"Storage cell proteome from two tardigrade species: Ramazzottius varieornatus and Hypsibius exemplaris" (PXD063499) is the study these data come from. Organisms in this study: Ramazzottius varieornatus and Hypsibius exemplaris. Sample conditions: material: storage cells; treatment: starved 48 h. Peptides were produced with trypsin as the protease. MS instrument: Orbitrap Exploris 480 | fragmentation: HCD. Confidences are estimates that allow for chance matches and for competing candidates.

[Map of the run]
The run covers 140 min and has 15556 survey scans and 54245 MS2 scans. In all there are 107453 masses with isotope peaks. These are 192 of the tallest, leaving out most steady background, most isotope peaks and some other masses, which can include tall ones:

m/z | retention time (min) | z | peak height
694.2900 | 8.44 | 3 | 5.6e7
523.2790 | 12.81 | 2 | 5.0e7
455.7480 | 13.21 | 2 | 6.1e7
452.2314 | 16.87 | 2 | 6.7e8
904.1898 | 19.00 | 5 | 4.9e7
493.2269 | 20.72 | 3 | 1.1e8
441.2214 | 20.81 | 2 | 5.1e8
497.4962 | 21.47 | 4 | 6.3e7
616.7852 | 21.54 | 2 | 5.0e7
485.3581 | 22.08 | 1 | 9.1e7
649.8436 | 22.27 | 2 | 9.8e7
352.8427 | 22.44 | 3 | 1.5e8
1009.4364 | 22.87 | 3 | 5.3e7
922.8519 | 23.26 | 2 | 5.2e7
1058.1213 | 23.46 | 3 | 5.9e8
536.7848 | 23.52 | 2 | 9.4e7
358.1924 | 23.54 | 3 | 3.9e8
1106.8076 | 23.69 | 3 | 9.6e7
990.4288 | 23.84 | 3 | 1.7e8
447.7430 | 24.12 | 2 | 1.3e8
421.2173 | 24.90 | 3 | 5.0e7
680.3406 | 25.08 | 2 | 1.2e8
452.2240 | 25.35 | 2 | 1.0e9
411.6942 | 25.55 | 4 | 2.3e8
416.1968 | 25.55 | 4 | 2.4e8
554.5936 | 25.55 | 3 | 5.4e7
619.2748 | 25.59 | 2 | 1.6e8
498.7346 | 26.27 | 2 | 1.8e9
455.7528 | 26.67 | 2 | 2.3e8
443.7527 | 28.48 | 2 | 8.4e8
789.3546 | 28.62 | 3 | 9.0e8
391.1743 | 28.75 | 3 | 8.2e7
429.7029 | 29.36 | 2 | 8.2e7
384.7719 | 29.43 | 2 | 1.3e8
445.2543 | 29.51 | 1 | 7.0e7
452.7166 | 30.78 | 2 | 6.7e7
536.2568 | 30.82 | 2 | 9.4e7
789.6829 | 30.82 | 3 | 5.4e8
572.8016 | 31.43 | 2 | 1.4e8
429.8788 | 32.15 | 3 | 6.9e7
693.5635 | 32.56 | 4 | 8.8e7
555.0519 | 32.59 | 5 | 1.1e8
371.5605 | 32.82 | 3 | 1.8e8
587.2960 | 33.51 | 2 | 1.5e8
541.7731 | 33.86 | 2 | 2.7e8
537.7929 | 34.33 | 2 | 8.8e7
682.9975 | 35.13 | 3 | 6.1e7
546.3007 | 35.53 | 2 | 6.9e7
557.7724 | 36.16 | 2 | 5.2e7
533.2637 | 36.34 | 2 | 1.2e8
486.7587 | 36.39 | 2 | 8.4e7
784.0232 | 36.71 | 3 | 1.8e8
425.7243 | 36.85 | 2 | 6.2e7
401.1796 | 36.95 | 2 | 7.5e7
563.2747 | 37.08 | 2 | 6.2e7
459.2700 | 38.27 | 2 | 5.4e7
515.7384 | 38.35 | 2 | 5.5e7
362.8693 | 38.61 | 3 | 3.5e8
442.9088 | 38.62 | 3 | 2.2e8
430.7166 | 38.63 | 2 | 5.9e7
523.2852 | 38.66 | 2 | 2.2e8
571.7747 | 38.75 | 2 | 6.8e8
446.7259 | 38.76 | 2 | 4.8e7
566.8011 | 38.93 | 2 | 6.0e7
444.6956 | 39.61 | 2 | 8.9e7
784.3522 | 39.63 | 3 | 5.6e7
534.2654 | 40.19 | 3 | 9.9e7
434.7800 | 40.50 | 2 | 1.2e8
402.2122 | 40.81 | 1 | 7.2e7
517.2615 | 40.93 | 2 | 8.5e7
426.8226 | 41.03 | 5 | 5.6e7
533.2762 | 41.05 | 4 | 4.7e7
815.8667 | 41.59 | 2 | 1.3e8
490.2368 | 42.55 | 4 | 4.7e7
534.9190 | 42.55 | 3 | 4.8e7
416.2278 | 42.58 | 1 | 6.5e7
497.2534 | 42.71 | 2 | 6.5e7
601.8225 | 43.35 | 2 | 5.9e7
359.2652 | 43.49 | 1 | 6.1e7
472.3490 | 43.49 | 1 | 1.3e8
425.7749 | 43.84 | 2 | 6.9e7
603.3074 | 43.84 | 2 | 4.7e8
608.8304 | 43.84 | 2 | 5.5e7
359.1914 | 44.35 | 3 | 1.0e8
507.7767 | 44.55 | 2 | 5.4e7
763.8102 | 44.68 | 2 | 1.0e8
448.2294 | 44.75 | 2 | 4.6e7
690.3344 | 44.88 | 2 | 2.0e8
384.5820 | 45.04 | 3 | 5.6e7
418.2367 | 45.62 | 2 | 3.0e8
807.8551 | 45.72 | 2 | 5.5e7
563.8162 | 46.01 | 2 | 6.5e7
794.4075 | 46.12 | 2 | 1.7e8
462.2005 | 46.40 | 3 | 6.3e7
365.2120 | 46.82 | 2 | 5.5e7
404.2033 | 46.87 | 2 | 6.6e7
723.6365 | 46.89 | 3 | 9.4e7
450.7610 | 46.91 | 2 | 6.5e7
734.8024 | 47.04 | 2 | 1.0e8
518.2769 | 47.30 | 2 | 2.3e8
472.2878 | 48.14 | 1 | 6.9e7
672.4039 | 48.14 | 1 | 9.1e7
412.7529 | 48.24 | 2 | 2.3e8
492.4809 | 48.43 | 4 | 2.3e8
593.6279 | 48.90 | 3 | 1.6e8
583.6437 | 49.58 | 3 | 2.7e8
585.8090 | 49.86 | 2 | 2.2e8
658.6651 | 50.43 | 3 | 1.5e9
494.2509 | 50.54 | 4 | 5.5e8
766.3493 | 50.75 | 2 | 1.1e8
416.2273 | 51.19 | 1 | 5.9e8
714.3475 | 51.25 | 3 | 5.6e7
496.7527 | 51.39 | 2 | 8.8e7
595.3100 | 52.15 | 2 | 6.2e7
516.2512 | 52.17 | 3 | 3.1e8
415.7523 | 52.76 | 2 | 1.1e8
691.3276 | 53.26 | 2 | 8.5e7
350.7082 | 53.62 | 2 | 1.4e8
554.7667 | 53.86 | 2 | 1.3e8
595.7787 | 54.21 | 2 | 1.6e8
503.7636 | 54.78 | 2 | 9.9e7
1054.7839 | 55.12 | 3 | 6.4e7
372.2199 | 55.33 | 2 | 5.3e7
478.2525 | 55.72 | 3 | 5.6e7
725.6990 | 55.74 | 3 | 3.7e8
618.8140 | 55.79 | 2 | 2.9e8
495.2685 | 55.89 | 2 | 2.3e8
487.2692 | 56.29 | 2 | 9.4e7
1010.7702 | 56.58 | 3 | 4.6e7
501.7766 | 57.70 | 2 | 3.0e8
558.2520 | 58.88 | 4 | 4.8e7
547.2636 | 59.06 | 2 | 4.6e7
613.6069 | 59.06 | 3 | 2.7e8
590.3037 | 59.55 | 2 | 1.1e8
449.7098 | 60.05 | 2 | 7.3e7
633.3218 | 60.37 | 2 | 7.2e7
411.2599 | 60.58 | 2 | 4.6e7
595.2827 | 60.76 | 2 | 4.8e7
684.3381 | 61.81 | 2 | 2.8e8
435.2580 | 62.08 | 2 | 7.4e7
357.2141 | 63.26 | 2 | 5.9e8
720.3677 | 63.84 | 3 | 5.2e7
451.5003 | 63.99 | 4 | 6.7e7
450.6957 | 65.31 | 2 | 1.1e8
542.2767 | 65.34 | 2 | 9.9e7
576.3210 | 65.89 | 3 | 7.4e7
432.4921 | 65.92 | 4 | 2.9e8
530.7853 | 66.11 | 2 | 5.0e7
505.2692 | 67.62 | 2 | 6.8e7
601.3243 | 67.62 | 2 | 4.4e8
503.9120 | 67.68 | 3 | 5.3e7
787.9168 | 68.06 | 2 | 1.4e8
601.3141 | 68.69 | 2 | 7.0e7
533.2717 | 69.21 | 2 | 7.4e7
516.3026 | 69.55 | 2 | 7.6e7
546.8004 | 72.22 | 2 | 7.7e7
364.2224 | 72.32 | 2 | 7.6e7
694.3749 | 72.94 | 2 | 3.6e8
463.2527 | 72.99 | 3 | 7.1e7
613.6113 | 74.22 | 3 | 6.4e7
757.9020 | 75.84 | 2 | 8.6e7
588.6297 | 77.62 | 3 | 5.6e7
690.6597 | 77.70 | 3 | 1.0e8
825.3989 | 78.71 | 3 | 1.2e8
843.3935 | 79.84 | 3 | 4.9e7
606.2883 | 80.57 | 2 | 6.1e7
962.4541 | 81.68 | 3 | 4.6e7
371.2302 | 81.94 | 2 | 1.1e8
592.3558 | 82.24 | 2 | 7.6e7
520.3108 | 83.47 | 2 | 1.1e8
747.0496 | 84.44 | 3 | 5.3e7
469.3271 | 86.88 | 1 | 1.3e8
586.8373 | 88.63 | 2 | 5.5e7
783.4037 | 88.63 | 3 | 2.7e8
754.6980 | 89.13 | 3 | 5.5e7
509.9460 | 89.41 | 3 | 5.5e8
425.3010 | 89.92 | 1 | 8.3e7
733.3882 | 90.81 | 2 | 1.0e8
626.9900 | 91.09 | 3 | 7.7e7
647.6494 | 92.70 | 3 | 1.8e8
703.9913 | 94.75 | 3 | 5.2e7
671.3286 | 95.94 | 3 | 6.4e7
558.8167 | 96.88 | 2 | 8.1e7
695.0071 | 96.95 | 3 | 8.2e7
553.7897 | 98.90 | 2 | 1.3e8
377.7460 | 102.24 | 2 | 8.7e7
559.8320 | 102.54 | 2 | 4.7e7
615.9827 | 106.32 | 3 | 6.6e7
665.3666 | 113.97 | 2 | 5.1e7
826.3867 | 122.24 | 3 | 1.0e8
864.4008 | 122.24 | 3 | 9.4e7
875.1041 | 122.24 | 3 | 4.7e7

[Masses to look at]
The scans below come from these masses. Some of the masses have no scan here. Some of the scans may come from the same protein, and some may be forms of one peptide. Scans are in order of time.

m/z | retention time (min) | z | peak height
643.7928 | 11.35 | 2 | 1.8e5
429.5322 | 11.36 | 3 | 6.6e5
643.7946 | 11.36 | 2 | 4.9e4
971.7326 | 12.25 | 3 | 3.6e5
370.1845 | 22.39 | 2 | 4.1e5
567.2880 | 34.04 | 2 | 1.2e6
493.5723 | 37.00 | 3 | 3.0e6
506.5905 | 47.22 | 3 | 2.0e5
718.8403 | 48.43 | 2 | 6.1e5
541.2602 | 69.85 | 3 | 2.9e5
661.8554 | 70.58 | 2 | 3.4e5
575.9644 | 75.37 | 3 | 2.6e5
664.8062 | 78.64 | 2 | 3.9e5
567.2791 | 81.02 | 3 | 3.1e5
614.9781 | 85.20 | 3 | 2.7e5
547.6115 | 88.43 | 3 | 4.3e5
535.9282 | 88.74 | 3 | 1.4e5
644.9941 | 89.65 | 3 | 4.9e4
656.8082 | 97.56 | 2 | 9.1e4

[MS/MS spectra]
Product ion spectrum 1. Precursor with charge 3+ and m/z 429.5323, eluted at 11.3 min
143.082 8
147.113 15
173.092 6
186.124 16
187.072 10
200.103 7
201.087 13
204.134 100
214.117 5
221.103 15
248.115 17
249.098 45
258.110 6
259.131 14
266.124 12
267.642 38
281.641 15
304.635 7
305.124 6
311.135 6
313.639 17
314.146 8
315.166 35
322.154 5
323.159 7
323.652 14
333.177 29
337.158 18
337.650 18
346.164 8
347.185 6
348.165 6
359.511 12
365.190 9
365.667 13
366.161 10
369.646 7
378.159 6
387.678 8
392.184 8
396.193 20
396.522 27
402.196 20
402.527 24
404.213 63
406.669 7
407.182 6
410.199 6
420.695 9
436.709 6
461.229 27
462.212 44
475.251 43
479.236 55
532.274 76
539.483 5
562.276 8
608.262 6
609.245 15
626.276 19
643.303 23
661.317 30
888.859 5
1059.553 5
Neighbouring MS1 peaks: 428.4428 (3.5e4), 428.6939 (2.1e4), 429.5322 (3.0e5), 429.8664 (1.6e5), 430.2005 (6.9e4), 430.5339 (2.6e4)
Peak identities:
y1 +K 147.113
y2 +G 204.134
y3 +E 333.177
y4 +A 404.213
y5 +A 475.251
y6 +G 532.274
y7 +E 661.317
b2 +QH 266.124
b3 +V 365.190
b5 +GG 479.236
b6 +M[Oxidation] 626.276
b6++ 313.639
b7++ +E 378.159
b8++ +G 406.669
y2-H2O 186.124
y3-H2O 315.166
y7-H2O 643.303
y7-H2O++ 322.154
b2-H2O 248.115
b2-NH3 249.098
b3-H2O 347.185
b3-NH3 348.165
b5-H2O 461.229
b5-NH3 462.212
b6-CH4SO 562.276
b6-H2O 608.262
b6-NH3 609.245
b6-H2O++ 304.635
b6-NH3++ 305.124
b7-NH3++ 369.646
internal-AA 143.082
internal-AE-CO 173.092
internal-EG 187.072
internal-GAA 200.103
internal-AE 201.087
internal-VGG 214.117
internal-EGA 258.110
First choice: QHVGGM[Oxidation]EGAAEGK
Conf.: 99%
Protein: PITH domain-containing protein (RvY_06178-1, A0A1D1V7C1)

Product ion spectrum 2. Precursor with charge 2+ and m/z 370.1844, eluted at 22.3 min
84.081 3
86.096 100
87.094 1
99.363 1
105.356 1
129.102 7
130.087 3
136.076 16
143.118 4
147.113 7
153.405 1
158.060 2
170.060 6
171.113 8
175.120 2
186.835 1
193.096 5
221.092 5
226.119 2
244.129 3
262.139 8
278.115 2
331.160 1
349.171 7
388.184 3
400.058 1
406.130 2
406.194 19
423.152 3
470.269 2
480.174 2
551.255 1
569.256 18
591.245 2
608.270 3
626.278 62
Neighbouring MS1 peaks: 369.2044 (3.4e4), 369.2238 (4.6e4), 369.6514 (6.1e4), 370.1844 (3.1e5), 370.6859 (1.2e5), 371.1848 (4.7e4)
Peak identities:
y1 +K 147.113
y2 +D 262.139
y3 +S 349.171
y4 +G 406.194
y5 +Y 569.256
y6 +G 626.278
b2 +IG 171.113
y1-H2O 129.102
y1-NH3 130.087
y2-H2O 244.129
y3-H2O 331.160
y4-H2O 388.184
y6-H2O 608.270
a2 143.118
internal-GY-CO 193.096
internal-GY 221.092
internal-GYG 278.115
internal-YGSD 423.152
Imm-K-NH3 84.081
Imm-L/I 86.096
Imm-Y 136.076
First choice: IGYGSDK
Conf.: 99%
Protein: 60S ribosomal protein L32 (RvY_19510-1, A0A1D1W9I3)

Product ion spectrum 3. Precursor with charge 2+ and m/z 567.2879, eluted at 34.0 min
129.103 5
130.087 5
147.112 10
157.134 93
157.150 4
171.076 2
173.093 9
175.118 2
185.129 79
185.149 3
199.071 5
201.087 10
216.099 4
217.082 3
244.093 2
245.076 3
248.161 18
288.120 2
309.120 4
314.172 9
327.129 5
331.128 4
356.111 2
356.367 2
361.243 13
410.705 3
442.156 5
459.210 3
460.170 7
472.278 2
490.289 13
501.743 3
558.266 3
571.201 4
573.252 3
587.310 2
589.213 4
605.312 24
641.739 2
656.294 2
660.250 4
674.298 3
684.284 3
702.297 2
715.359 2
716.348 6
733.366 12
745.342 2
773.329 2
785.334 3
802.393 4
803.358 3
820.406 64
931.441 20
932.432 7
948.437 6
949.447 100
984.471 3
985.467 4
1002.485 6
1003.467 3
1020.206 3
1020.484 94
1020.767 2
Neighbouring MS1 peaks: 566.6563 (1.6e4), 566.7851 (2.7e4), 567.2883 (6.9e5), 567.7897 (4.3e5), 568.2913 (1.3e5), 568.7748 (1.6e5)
Peak identities:
y1 +K 147.112
y2 +T 248.161
y3 +L 361.243
y4 +E 490.289
y5 +D 605.312
y6 +Q 733.366
y7 +S 820.406
y7++ 410.705
y8 +E 949.447
y9 +A 1020.484
b2 +IA 185.129
b3 +E 314.172
b7 773.329
y1-H2O 129.103
y1-NH3 130.087
y4-H2O 472.278
y5-H2O 587.310
y6-H2O 715.359
y6-NH3 716.348
y7-H2O 802.393
y8-H2O 931.441
y8-NH3 932.432
y9-H2O 1002.485
y9-NH3 1003.467
y9-H2O++ 501.743
a2 157.134
internal-AE-CO 173.093
internal-ES-H2O 199.071
internal-AE 201.087
internal-SQ 216.099
internal-ES 217.082
internal-QD 244.093
internal-DE 245.076
internal-AES 288.120
internal-SQD 331.128
internal-DELT 459.210
internal-ESQD 460.170
First choice: IAESQDELTK
Conf.: 99%
Protein: ADP-ribosylation factor (RvY_05119-1, A0A1D1V306)

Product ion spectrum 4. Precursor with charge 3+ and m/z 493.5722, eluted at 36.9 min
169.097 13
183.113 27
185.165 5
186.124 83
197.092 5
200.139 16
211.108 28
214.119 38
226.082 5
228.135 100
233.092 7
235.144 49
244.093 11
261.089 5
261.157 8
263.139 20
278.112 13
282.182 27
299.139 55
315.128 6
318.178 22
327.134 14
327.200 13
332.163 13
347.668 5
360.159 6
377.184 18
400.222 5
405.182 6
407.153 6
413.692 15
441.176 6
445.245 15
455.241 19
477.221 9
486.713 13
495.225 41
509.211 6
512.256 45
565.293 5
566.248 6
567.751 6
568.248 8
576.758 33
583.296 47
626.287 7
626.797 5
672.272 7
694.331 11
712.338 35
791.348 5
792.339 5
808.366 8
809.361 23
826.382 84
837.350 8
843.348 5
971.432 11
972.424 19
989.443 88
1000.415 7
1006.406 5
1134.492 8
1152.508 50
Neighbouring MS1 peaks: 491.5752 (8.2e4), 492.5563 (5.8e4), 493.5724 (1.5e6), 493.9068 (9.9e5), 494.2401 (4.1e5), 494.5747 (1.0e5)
Peak identities:
y2 +NK 261.157
y3 +G 318.178
y4 +H 455.241
y5 +G 512.256
y6 +A 583.296
y7 +E 712.338
y8 +N 826.382
y8++ 413.692
y9 +Y 989.443
y9++ 495.225
y10 +Y 1152.508
y10++ 576.758
y11++ +V 626.287
b2 +IN 228.135
b3 +V 327.200
y7-H2O 694.331
y7-H2O++ 347.668
y8-H2O 808.366
y8-NH3 809.361
y8-NH3++ 405.182
y9-H2O 971.432
y9-NH3 972.424
y9-NH3++ 486.713
y10-H2O 1134.492
y10-H2O++ 567.751
y10-NH3++ 568.248
b2-NH3 211.108
a2 200.139
internal-NV-CO 186.124
internal-NV 214.119
internal-NE-H2O 226.082
internal-VY-CO 235.144
internal-NE 244.093
internal-VY 263.139
internal-YN 278.112
internal-YY-CO 299.139
internal-NEA 315.128
internal-YY 327.134
internal-NVY 377.184
internal-YNE 407.153
internal-YYN 441.176
First choice: INVYYNEAGHGNK
Conf.: 99%
Protein: Tubulin beta chain (RvY_13916-1, A0A1D1VPK2)

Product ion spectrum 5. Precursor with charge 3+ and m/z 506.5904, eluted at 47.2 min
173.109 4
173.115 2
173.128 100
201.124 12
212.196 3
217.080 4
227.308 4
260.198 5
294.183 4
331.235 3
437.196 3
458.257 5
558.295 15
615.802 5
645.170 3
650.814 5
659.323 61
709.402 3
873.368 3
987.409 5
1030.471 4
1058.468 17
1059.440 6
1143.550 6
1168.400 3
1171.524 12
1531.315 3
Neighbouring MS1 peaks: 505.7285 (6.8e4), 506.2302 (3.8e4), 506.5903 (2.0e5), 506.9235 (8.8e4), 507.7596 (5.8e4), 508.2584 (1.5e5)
Peak identities: -
First choice: none found

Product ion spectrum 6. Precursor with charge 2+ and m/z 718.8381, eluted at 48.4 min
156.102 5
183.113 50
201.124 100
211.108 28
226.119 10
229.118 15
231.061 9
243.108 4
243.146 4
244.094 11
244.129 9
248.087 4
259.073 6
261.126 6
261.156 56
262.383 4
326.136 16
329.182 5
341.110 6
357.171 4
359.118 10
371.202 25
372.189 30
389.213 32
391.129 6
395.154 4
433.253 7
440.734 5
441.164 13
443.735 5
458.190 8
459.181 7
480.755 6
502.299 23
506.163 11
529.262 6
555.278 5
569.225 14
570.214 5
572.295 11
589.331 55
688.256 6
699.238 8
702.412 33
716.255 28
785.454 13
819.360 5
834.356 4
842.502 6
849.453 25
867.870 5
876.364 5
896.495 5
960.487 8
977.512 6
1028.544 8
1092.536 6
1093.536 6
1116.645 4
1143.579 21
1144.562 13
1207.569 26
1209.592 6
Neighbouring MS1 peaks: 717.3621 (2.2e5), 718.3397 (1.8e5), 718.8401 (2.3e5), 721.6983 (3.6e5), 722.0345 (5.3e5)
Peak identities:
y2 +NK 261.156
y3 +Q 389.213
y4 +I 502.299
y5 +S 589.331
y6 +L 702.412
y7 +M[Oxidation] 849.453
y8 +Q 977.512
y9 +D 1092.536
y10 +D 1207.569
b2 +EV 229.118
b4 +DD 459.181
y2-H2O 243.146
y2-NH3 244.129
y3-H2O 371.202
y3-NH3 372.189
y5-NH3 572.295
y7-CH4SO 785.454
y8-NH3 960.487
y9-CH4SO 1028.544
b2-H2O 211.108
b3-H2O 326.136
b4-H2O 441.164
b5-H2O 569.225
b5-NH3 570.214
b6-H2O 716.255
a2 201.124
internal-DD 231.061
internal-QN 243.108
internal-DQ 244.094
internal-M[Oxidation]L 261.126
internal-SIQ 329.182
internal-DDQ 359.118
internal-DQM[Oxidation] 391.129
internal-VDDQ 458.190
y9 iso1 1093.536
First choice: EVDDQM[Oxidation]LSIQNK selected as M+1
Conf.: 90%
Protein: a variant or close relative of Tubulin beta chain (RvY_13916-1, A0A1D1VPK2)

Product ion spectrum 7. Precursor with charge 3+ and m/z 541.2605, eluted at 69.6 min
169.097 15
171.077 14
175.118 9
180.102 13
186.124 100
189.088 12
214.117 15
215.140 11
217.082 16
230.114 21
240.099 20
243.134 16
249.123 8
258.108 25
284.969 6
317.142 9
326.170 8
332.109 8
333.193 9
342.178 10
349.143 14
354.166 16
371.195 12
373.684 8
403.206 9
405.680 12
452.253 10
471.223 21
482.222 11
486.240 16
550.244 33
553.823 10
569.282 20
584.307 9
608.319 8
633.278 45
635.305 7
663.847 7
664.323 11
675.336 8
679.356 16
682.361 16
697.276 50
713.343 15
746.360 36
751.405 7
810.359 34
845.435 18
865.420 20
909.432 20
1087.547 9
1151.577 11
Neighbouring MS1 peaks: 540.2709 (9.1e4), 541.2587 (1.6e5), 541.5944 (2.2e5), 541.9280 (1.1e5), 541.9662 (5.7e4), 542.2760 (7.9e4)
Peak identities:
y1 +R 175.118
y3 +NN 403.206
y4 +M[Oxidation] 550.244
y5 +M[Oxidation] 697.276
y5++ 349.143
y6 +L 810.359
y6++ 405.680
y7 +V 909.432
y9 +LE 1151.577
b2 +NV 214.117
b3 +Q 342.178
b4 +E 471.223
b5 +L 584.307
b6 +E 713.343
y4-CH4SO 486.240
y5-CH4SO 633.278
y5-CH4SO++ 317.142
y6-CH4SO 746.360
y6-CH4SO++ 373.684
y7-CH4SO 845.435
a2 186.124
internal-EL-CO 215.140
internal-QE-CO 230.114
internal-QE-H2O 240.099
internal-EL 243.134
internal-QE 258.108
internal-QEL 371.195
First choice: NVQELEVLM[Oxidation]M[Oxidation]NNR
Conf.: 99%
Protein: 60S ribosomal protein L32 (RvY_19510-1, A0A1D1W9I3)

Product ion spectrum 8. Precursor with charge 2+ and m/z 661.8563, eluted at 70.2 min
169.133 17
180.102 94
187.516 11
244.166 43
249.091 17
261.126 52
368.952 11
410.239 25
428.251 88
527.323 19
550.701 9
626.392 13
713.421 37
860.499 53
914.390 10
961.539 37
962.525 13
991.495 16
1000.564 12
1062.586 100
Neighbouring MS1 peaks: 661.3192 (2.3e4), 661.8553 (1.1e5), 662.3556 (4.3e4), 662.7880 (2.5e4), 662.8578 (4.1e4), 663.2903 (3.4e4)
Peak identities:
y2 +PK 244.166
y4 +PS 428.251
y5 +V 527.323
y6 +V 626.392
y7 +S 713.421
y9 +TF 961.539
y10 +T 1062.586
b2 +IM[Oxidation] 261.126
y4-H2O 410.239
internal-M[Oxidation]T 249.091
First choice: IM[Oxidation]TTFSVVPSPK
Conf.: 99%
Protein: Tubulin beta chain (RvY_13916-1, A0A1D1VPK2)

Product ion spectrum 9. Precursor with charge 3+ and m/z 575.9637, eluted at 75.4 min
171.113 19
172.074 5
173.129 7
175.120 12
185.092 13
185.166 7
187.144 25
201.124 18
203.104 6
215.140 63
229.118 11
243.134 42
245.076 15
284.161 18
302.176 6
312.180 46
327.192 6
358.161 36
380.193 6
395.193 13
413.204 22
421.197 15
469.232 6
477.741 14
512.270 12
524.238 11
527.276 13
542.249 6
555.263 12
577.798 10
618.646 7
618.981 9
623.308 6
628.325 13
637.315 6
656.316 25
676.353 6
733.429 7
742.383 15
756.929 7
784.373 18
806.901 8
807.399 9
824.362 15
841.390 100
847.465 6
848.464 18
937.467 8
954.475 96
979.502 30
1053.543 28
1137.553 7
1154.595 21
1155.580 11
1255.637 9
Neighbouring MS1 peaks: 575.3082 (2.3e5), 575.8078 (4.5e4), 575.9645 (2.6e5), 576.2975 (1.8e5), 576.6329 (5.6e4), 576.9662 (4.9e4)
Peak identities:
y1 +R 175.120
y2 +H 312.180
y4 +QD 555.263
y5 +T 656.316
y6 +Q 784.373
y7 +G 841.390
y7++ 421.197
y8 +L 954.475
y8++ 477.741
y9 +V 1053.543
y9++ 527.276
y10 +T 1154.595
y10++ 577.798
y11 +T 1255.637
y11++ 628.325
y13++ +DL 742.383
y14++ +E 806.901
b2 +IE 243.134
b3 +D 358.161
y7-NH3 824.362
y8-NH3++ 469.232
y10-NH3 1137.553
y12-NH3++ 676.353
a2 215.140
internal-LG 171.113
internal-TV-CO 173.129
internal-TT-H2O 185.092
internal-TV 201.124
internal-TT 203.104
internal-DL 229.118
internal-ED 245.076
y14++ iso1 807.399
First choice: IEDLTTVLGQTQDHR
Conf.: 99%
Protein: V-type proton ATPase subunit a (RvY_09721, A0A1D1VAD4)

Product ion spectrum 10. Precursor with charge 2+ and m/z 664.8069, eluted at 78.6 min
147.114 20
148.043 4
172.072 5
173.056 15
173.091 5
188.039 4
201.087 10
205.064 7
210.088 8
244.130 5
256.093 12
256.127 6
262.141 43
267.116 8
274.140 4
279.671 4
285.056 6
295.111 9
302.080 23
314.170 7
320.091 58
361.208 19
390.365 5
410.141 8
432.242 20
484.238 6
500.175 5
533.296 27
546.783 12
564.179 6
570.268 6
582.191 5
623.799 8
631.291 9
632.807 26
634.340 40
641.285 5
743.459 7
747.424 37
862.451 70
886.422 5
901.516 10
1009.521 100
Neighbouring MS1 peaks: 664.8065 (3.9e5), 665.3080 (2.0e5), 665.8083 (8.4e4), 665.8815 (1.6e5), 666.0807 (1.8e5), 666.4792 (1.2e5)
Peak identities:
y1 +K 147.114
y2 +D 262.141
y3 +V 361.208
y4 +A 432.242
y5 +T 533.296
y6 +T 634.340
y7 +L 747.424
y8 +D 862.451
y9 +F 1009.521
b2 +DG 173.056
b3 +M[Oxidation] 320.091
b5 +FD 582.191
y2-H2O 244.130
y10-NH3++ 570.268
b3-CH4SO 256.093
b3-H2O 302.080
b5-H2O 564.179
parent-CH4SO++ 632.807
internal-TA 173.091
internal-GM[Oxidation] 205.064
internal-TTA-H2O 256.127
internal-M[Oxidation]F-CO 267.116
internal-TTA 274.140
internal-M[Oxidation]F 295.111
internal-M[Oxidation]FD 410.141
First choice: DGM[Oxidation]FDLTTAVDK
Conf.: 99%
Protein: PITH domain-containing protein (RvY_06178-1, A0A1D1V7C1)

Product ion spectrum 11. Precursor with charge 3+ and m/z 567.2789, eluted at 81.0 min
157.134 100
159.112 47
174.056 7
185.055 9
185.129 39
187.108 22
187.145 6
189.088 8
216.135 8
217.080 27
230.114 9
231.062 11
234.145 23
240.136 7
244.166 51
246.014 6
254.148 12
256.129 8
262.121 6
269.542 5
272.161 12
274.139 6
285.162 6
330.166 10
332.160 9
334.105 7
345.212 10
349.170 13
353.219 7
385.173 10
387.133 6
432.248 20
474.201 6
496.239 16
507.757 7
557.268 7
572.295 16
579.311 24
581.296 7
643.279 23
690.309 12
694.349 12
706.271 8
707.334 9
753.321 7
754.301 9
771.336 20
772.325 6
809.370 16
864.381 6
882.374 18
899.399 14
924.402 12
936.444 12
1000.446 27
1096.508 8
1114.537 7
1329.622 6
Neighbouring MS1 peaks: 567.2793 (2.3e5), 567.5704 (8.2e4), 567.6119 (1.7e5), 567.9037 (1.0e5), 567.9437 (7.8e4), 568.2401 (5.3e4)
Peak identities:
y2 +SK 234.145
y3 +D 349.170
y4 +F 496.239
y5 +M[Oxidation] 643.279
y6 +Q 771.336
y7 +Q 899.399
y8 +T 1000.446
y9++ +L 557.268
y11 +SE 1329.622
b2 +AL 185.129
b3 +S 272.161
y2-H2O 216.135
y6-CH4SO 707.334
y6-H2O 753.321
y6-NH3 754.301
y7-NH3 882.374
y8-CH4SO 936.444
y9-NH3 1096.508
b3-H2O 254.148
b4-H2O 353.219
a2 157.134
a3 244.166
internal-SV-CO 159.112
internal-SV 187.108
internal-TQ 230.114
internal-SVS-H2O 256.129
internal-SVS 274.139
internal-SEL 330.166
First choice: ALSVSELTQQM[Oxidation]FDSK
Conf.: 99%
Protein: a variant or close relative of Tubulin beta chain (RvY_13916-1, A0A1D1VPK2)

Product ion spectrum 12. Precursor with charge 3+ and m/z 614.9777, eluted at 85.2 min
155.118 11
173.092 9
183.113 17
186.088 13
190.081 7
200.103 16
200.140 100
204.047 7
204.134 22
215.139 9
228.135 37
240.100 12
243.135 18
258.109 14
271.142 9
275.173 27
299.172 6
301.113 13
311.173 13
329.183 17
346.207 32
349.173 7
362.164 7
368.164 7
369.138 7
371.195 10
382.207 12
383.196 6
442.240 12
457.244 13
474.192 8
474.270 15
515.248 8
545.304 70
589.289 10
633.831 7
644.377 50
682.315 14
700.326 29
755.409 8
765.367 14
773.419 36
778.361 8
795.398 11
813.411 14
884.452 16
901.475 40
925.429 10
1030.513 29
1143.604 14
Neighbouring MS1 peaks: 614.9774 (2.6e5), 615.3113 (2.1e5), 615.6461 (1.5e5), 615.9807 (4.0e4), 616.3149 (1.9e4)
Peak identities:
y2 +GK 204.134
y3 +A 275.173
y4 +A 346.207
y5 +Q 474.270
y6 +A 545.304
y7 +V 644.377
y8 +E 773.419
y9 +Q 901.475
y10 +E 1030.513
y11 +L 1143.604
b2 +NL 228.135
b3 +T 329.183
b5 +AD 515.248
b7 +GQ 700.326
b8 +L 813.411
y5-NH3 457.244
y8-H2O 755.409
y9-NH3 884.452
y9-H2O++ 442.240
b3-H2O 311.173
b4-H2O 382.207
b4-NH3 383.196
b7-H2O 682.315
b8-H2O 795.398
b9-NH3 925.429
a2 200.140
internal-TA 173.092
internal-GQ 186.088
internal-AQ 200.103
internal-LT 215.139
internal-EQ-H2O 240.100
internal-LE 243.135
internal-EQ 258.109
internal-AQA 271.142
internal-GQL 299.172
internal-DGQ 301.113
internal-QLE 371.195
First choice: NLTADGQLEQEVAQAAGK
Conf.: 99%
Protein: PITH domain-containing protein (RvY_06178-1, A0A1D1V7C1)

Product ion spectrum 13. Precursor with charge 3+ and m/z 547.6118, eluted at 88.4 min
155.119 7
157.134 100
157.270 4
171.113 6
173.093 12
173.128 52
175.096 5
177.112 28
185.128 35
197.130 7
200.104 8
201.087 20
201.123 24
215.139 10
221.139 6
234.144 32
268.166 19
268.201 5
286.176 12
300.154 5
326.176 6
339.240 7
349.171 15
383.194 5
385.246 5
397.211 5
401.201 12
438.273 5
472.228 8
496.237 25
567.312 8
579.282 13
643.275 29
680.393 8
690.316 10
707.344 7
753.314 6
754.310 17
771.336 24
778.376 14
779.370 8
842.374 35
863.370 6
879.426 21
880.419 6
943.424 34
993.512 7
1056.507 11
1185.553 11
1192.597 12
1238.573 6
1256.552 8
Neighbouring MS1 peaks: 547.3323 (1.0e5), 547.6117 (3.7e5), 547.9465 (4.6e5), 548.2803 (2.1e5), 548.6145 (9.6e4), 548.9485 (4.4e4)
Peak identities:
y2 +SK 234.144
y3 +D 349.171
y4 +F 496.237
y5 +M[Oxidation] 643.275
y6 +Q 771.336
y7 +A 842.374
y8 +T 943.424
y9 +L 1056.507
y10 +E 1185.553
b2 +AL 185.128
b3 +T 286.176
b4 +V 385.246
y5-CH4SO 579.282
y6-H2O 753.314
y6-NH3 754.310
y7-CH4SO 778.376
y8-CH4SO 879.426
y11-H2O 1238.573
b3-H2O 268.166
b5-H2O 438.273
b6-H2O 567.312
b7-H2O 680.393
a2 157.134
internal-VA 171.113
internal-TA 173.093
internal-TV-CO 173.128
internal-LT-H2O 197.130
internal-AQ 200.104
internal-AE 201.087
internal-TV 201.123
internal-LT 215.139
internal-VAE 300.154
internal-TVAE 401.201
First choice: ALTVAELTAQM[Oxidation]FDSK
Conf.: 99%
Protein: Tubulin beta chain (RvY_13916-1, A0A1D1VPK2)

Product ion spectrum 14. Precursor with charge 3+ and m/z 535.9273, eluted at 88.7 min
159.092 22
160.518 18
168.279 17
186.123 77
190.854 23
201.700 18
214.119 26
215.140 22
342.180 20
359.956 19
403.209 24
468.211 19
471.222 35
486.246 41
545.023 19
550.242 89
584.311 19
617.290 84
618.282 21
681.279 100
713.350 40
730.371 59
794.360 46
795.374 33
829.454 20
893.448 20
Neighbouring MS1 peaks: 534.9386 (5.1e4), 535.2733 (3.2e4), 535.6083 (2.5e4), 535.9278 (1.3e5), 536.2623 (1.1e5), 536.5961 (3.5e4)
Compared with scan 7, this peptide measures about 16.00 Da lighter. Recurring here: scan 7's b2, b3, b4, b5, b6, y3 and y4. Moved by the same mass: that scan's y5 to 681.279, y6 to 794.360, y7 to 893.448.
Peak identities:
y3 +NNR 403.209
y4 +M[Oxidation] 550.242
y5 +M 681.279
y6 +L 794.360
y7 +V 893.448
b2 +NV 214.119
b3 +Q 342.180
b4 +E 471.222
b5 +L 584.311
b6 +E 713.350
y4-CH4SO 486.246
y6-CH4SO 730.371
b7-NH3 795.374
a2 186.123
First choice: NVQELEVLMM[Oxidation]NNR
Conf.: 99%
Protein: 60S ribosomal protein L32 (RvY_19510-1, A0A1D1W9I3)

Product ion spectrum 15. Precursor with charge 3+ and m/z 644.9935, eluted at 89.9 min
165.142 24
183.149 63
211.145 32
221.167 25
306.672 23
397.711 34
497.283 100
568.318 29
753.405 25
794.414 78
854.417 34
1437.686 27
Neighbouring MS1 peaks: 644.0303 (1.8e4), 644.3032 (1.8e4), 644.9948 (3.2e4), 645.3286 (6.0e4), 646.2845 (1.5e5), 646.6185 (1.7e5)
Peak identities:
y4 497.283
y5 +A 568.318
y7 +PE 794.414
y7++ 397.711
y13 1437.686
internal-IP-CO 183.149
internal-IP 211.145
First choice: DGIPILETGENPEAPQPR
Conf.: 60%
Not ruled out: none of these - 40%
Protein: V-type proton ATPase subunit a (RvY_09721, A0A1D1VAD4), if the peptide is right

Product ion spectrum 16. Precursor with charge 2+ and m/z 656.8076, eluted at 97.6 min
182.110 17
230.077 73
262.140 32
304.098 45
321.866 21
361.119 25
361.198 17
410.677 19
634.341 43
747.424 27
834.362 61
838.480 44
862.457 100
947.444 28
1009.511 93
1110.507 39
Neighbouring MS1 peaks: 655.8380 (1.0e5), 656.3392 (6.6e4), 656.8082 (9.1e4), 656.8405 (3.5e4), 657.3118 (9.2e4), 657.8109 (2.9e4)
Against scan 10, the neutral mass is about 16.00 Da lighter. Shared peaks include that scan's y2, y6, y7, y8 and y9. Moved by the same mass: scan 10's b3 to 304.098.
Peak identities:
y2 +DK 262.140
y6 634.341
y7 +L 747.424
y8 +D 862.457
y9 +F 1009.511
b3 +DGM 304.098
First choice: DGMFDLTTAVDK
Conf.: 90%
Protein: PITH domain-containing protein (RvY_06178-1, A0A1D1V7C1)

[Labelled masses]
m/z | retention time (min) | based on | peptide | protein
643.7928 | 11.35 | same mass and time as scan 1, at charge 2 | QHVGGM[Oxidation]EGAAEGK | PITH domain-containing protein (A0A1D1V7C1)
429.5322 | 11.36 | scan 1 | QHVGGM[Oxidation]EGAAEGK | PITH domain-containing protein (A0A1D1V7C1)
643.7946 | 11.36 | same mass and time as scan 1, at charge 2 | QHVGGM[Oxidation]EGAAEGK | PITH domain-containing protein (A0A1D1V7C1)
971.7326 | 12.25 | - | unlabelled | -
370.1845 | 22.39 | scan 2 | IGYGSDK | 60S ribosomal protein L32 (A0A1D1W9I3)
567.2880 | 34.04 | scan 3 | IAESQDELTK | ADP-ribosylation factor (A0A1D1V306)
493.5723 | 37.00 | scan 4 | INVYYNEAGHGNK | Tubulin beta chain (A0A1D1VPK2)
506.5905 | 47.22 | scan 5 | unlabelled | -
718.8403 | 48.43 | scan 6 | EVDDQM[Oxidation]LSIQNK selected as M+1 | a variant or close relative of Tubulin beta chain (A0A1D1VPK2)
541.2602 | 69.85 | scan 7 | NVQELEVLM[Oxidation]M[Oxidation]NNR | 60S ribosomal protein L32 (A0A1D1W9I3)
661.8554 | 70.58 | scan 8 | IM[Oxidation]TTFSVVPSPK | Tubulin beta chain (A0A1D1VPK2)
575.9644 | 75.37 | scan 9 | IEDLTTVLGQTQDHR | V-type proton ATPase subunit a (A0A1D1VAD4)
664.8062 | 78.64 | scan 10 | DGM[Oxidation]FDLTTAVDK | PITH domain-containing protein (A0A1D1V7C1)
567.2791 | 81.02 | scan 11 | ALSVSELTQQM[Oxidation]FDSK | a variant or close relative of Tubulin beta chain (A0A1D1VPK2)
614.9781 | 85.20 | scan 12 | NLTADGQLEQEVAQAAGK | PITH domain-containing protein (A0A1D1V7C1)
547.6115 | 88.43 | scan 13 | ALTVAELTAQM[Oxidation]FDSK | Tubulin beta chain (A0A1D1VPK2)
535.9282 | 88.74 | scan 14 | NVQELEVLMM[Oxidation]NNR | 60S ribosomal protein L32 (A0A1D1W9I3)
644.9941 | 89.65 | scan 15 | DGIPILETGENPEAPQPR (uncertain) | V-type proton ATPase subunit a (A0A1D1VAD4), if the peptide is right
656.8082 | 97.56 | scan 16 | DGMFDLTTAVDK | PITH domain-containing protein (A0A1D1V7C1)

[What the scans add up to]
- Scans 1, 10, 12 and 16: 3 peptides of PITH domain-containing protein (RvY_06178-1, A0A1D1V7C1). These scans cover residues 5-22 and 105-129 of its 285 residues.
- Scans 2, 7 and 14: 2 peptides of 60S ribosomal protein L32 (RvY_19510-1, A0A1D1W9I3). These scans cover residues 58-64 and 81-93 of its 135 residues.
- Scans 4, 6, 8, 11 and 13: 5 peptides of Tubulin beta chain (RvY_13916-1, A0A1D1VPK2) or of its close relatives.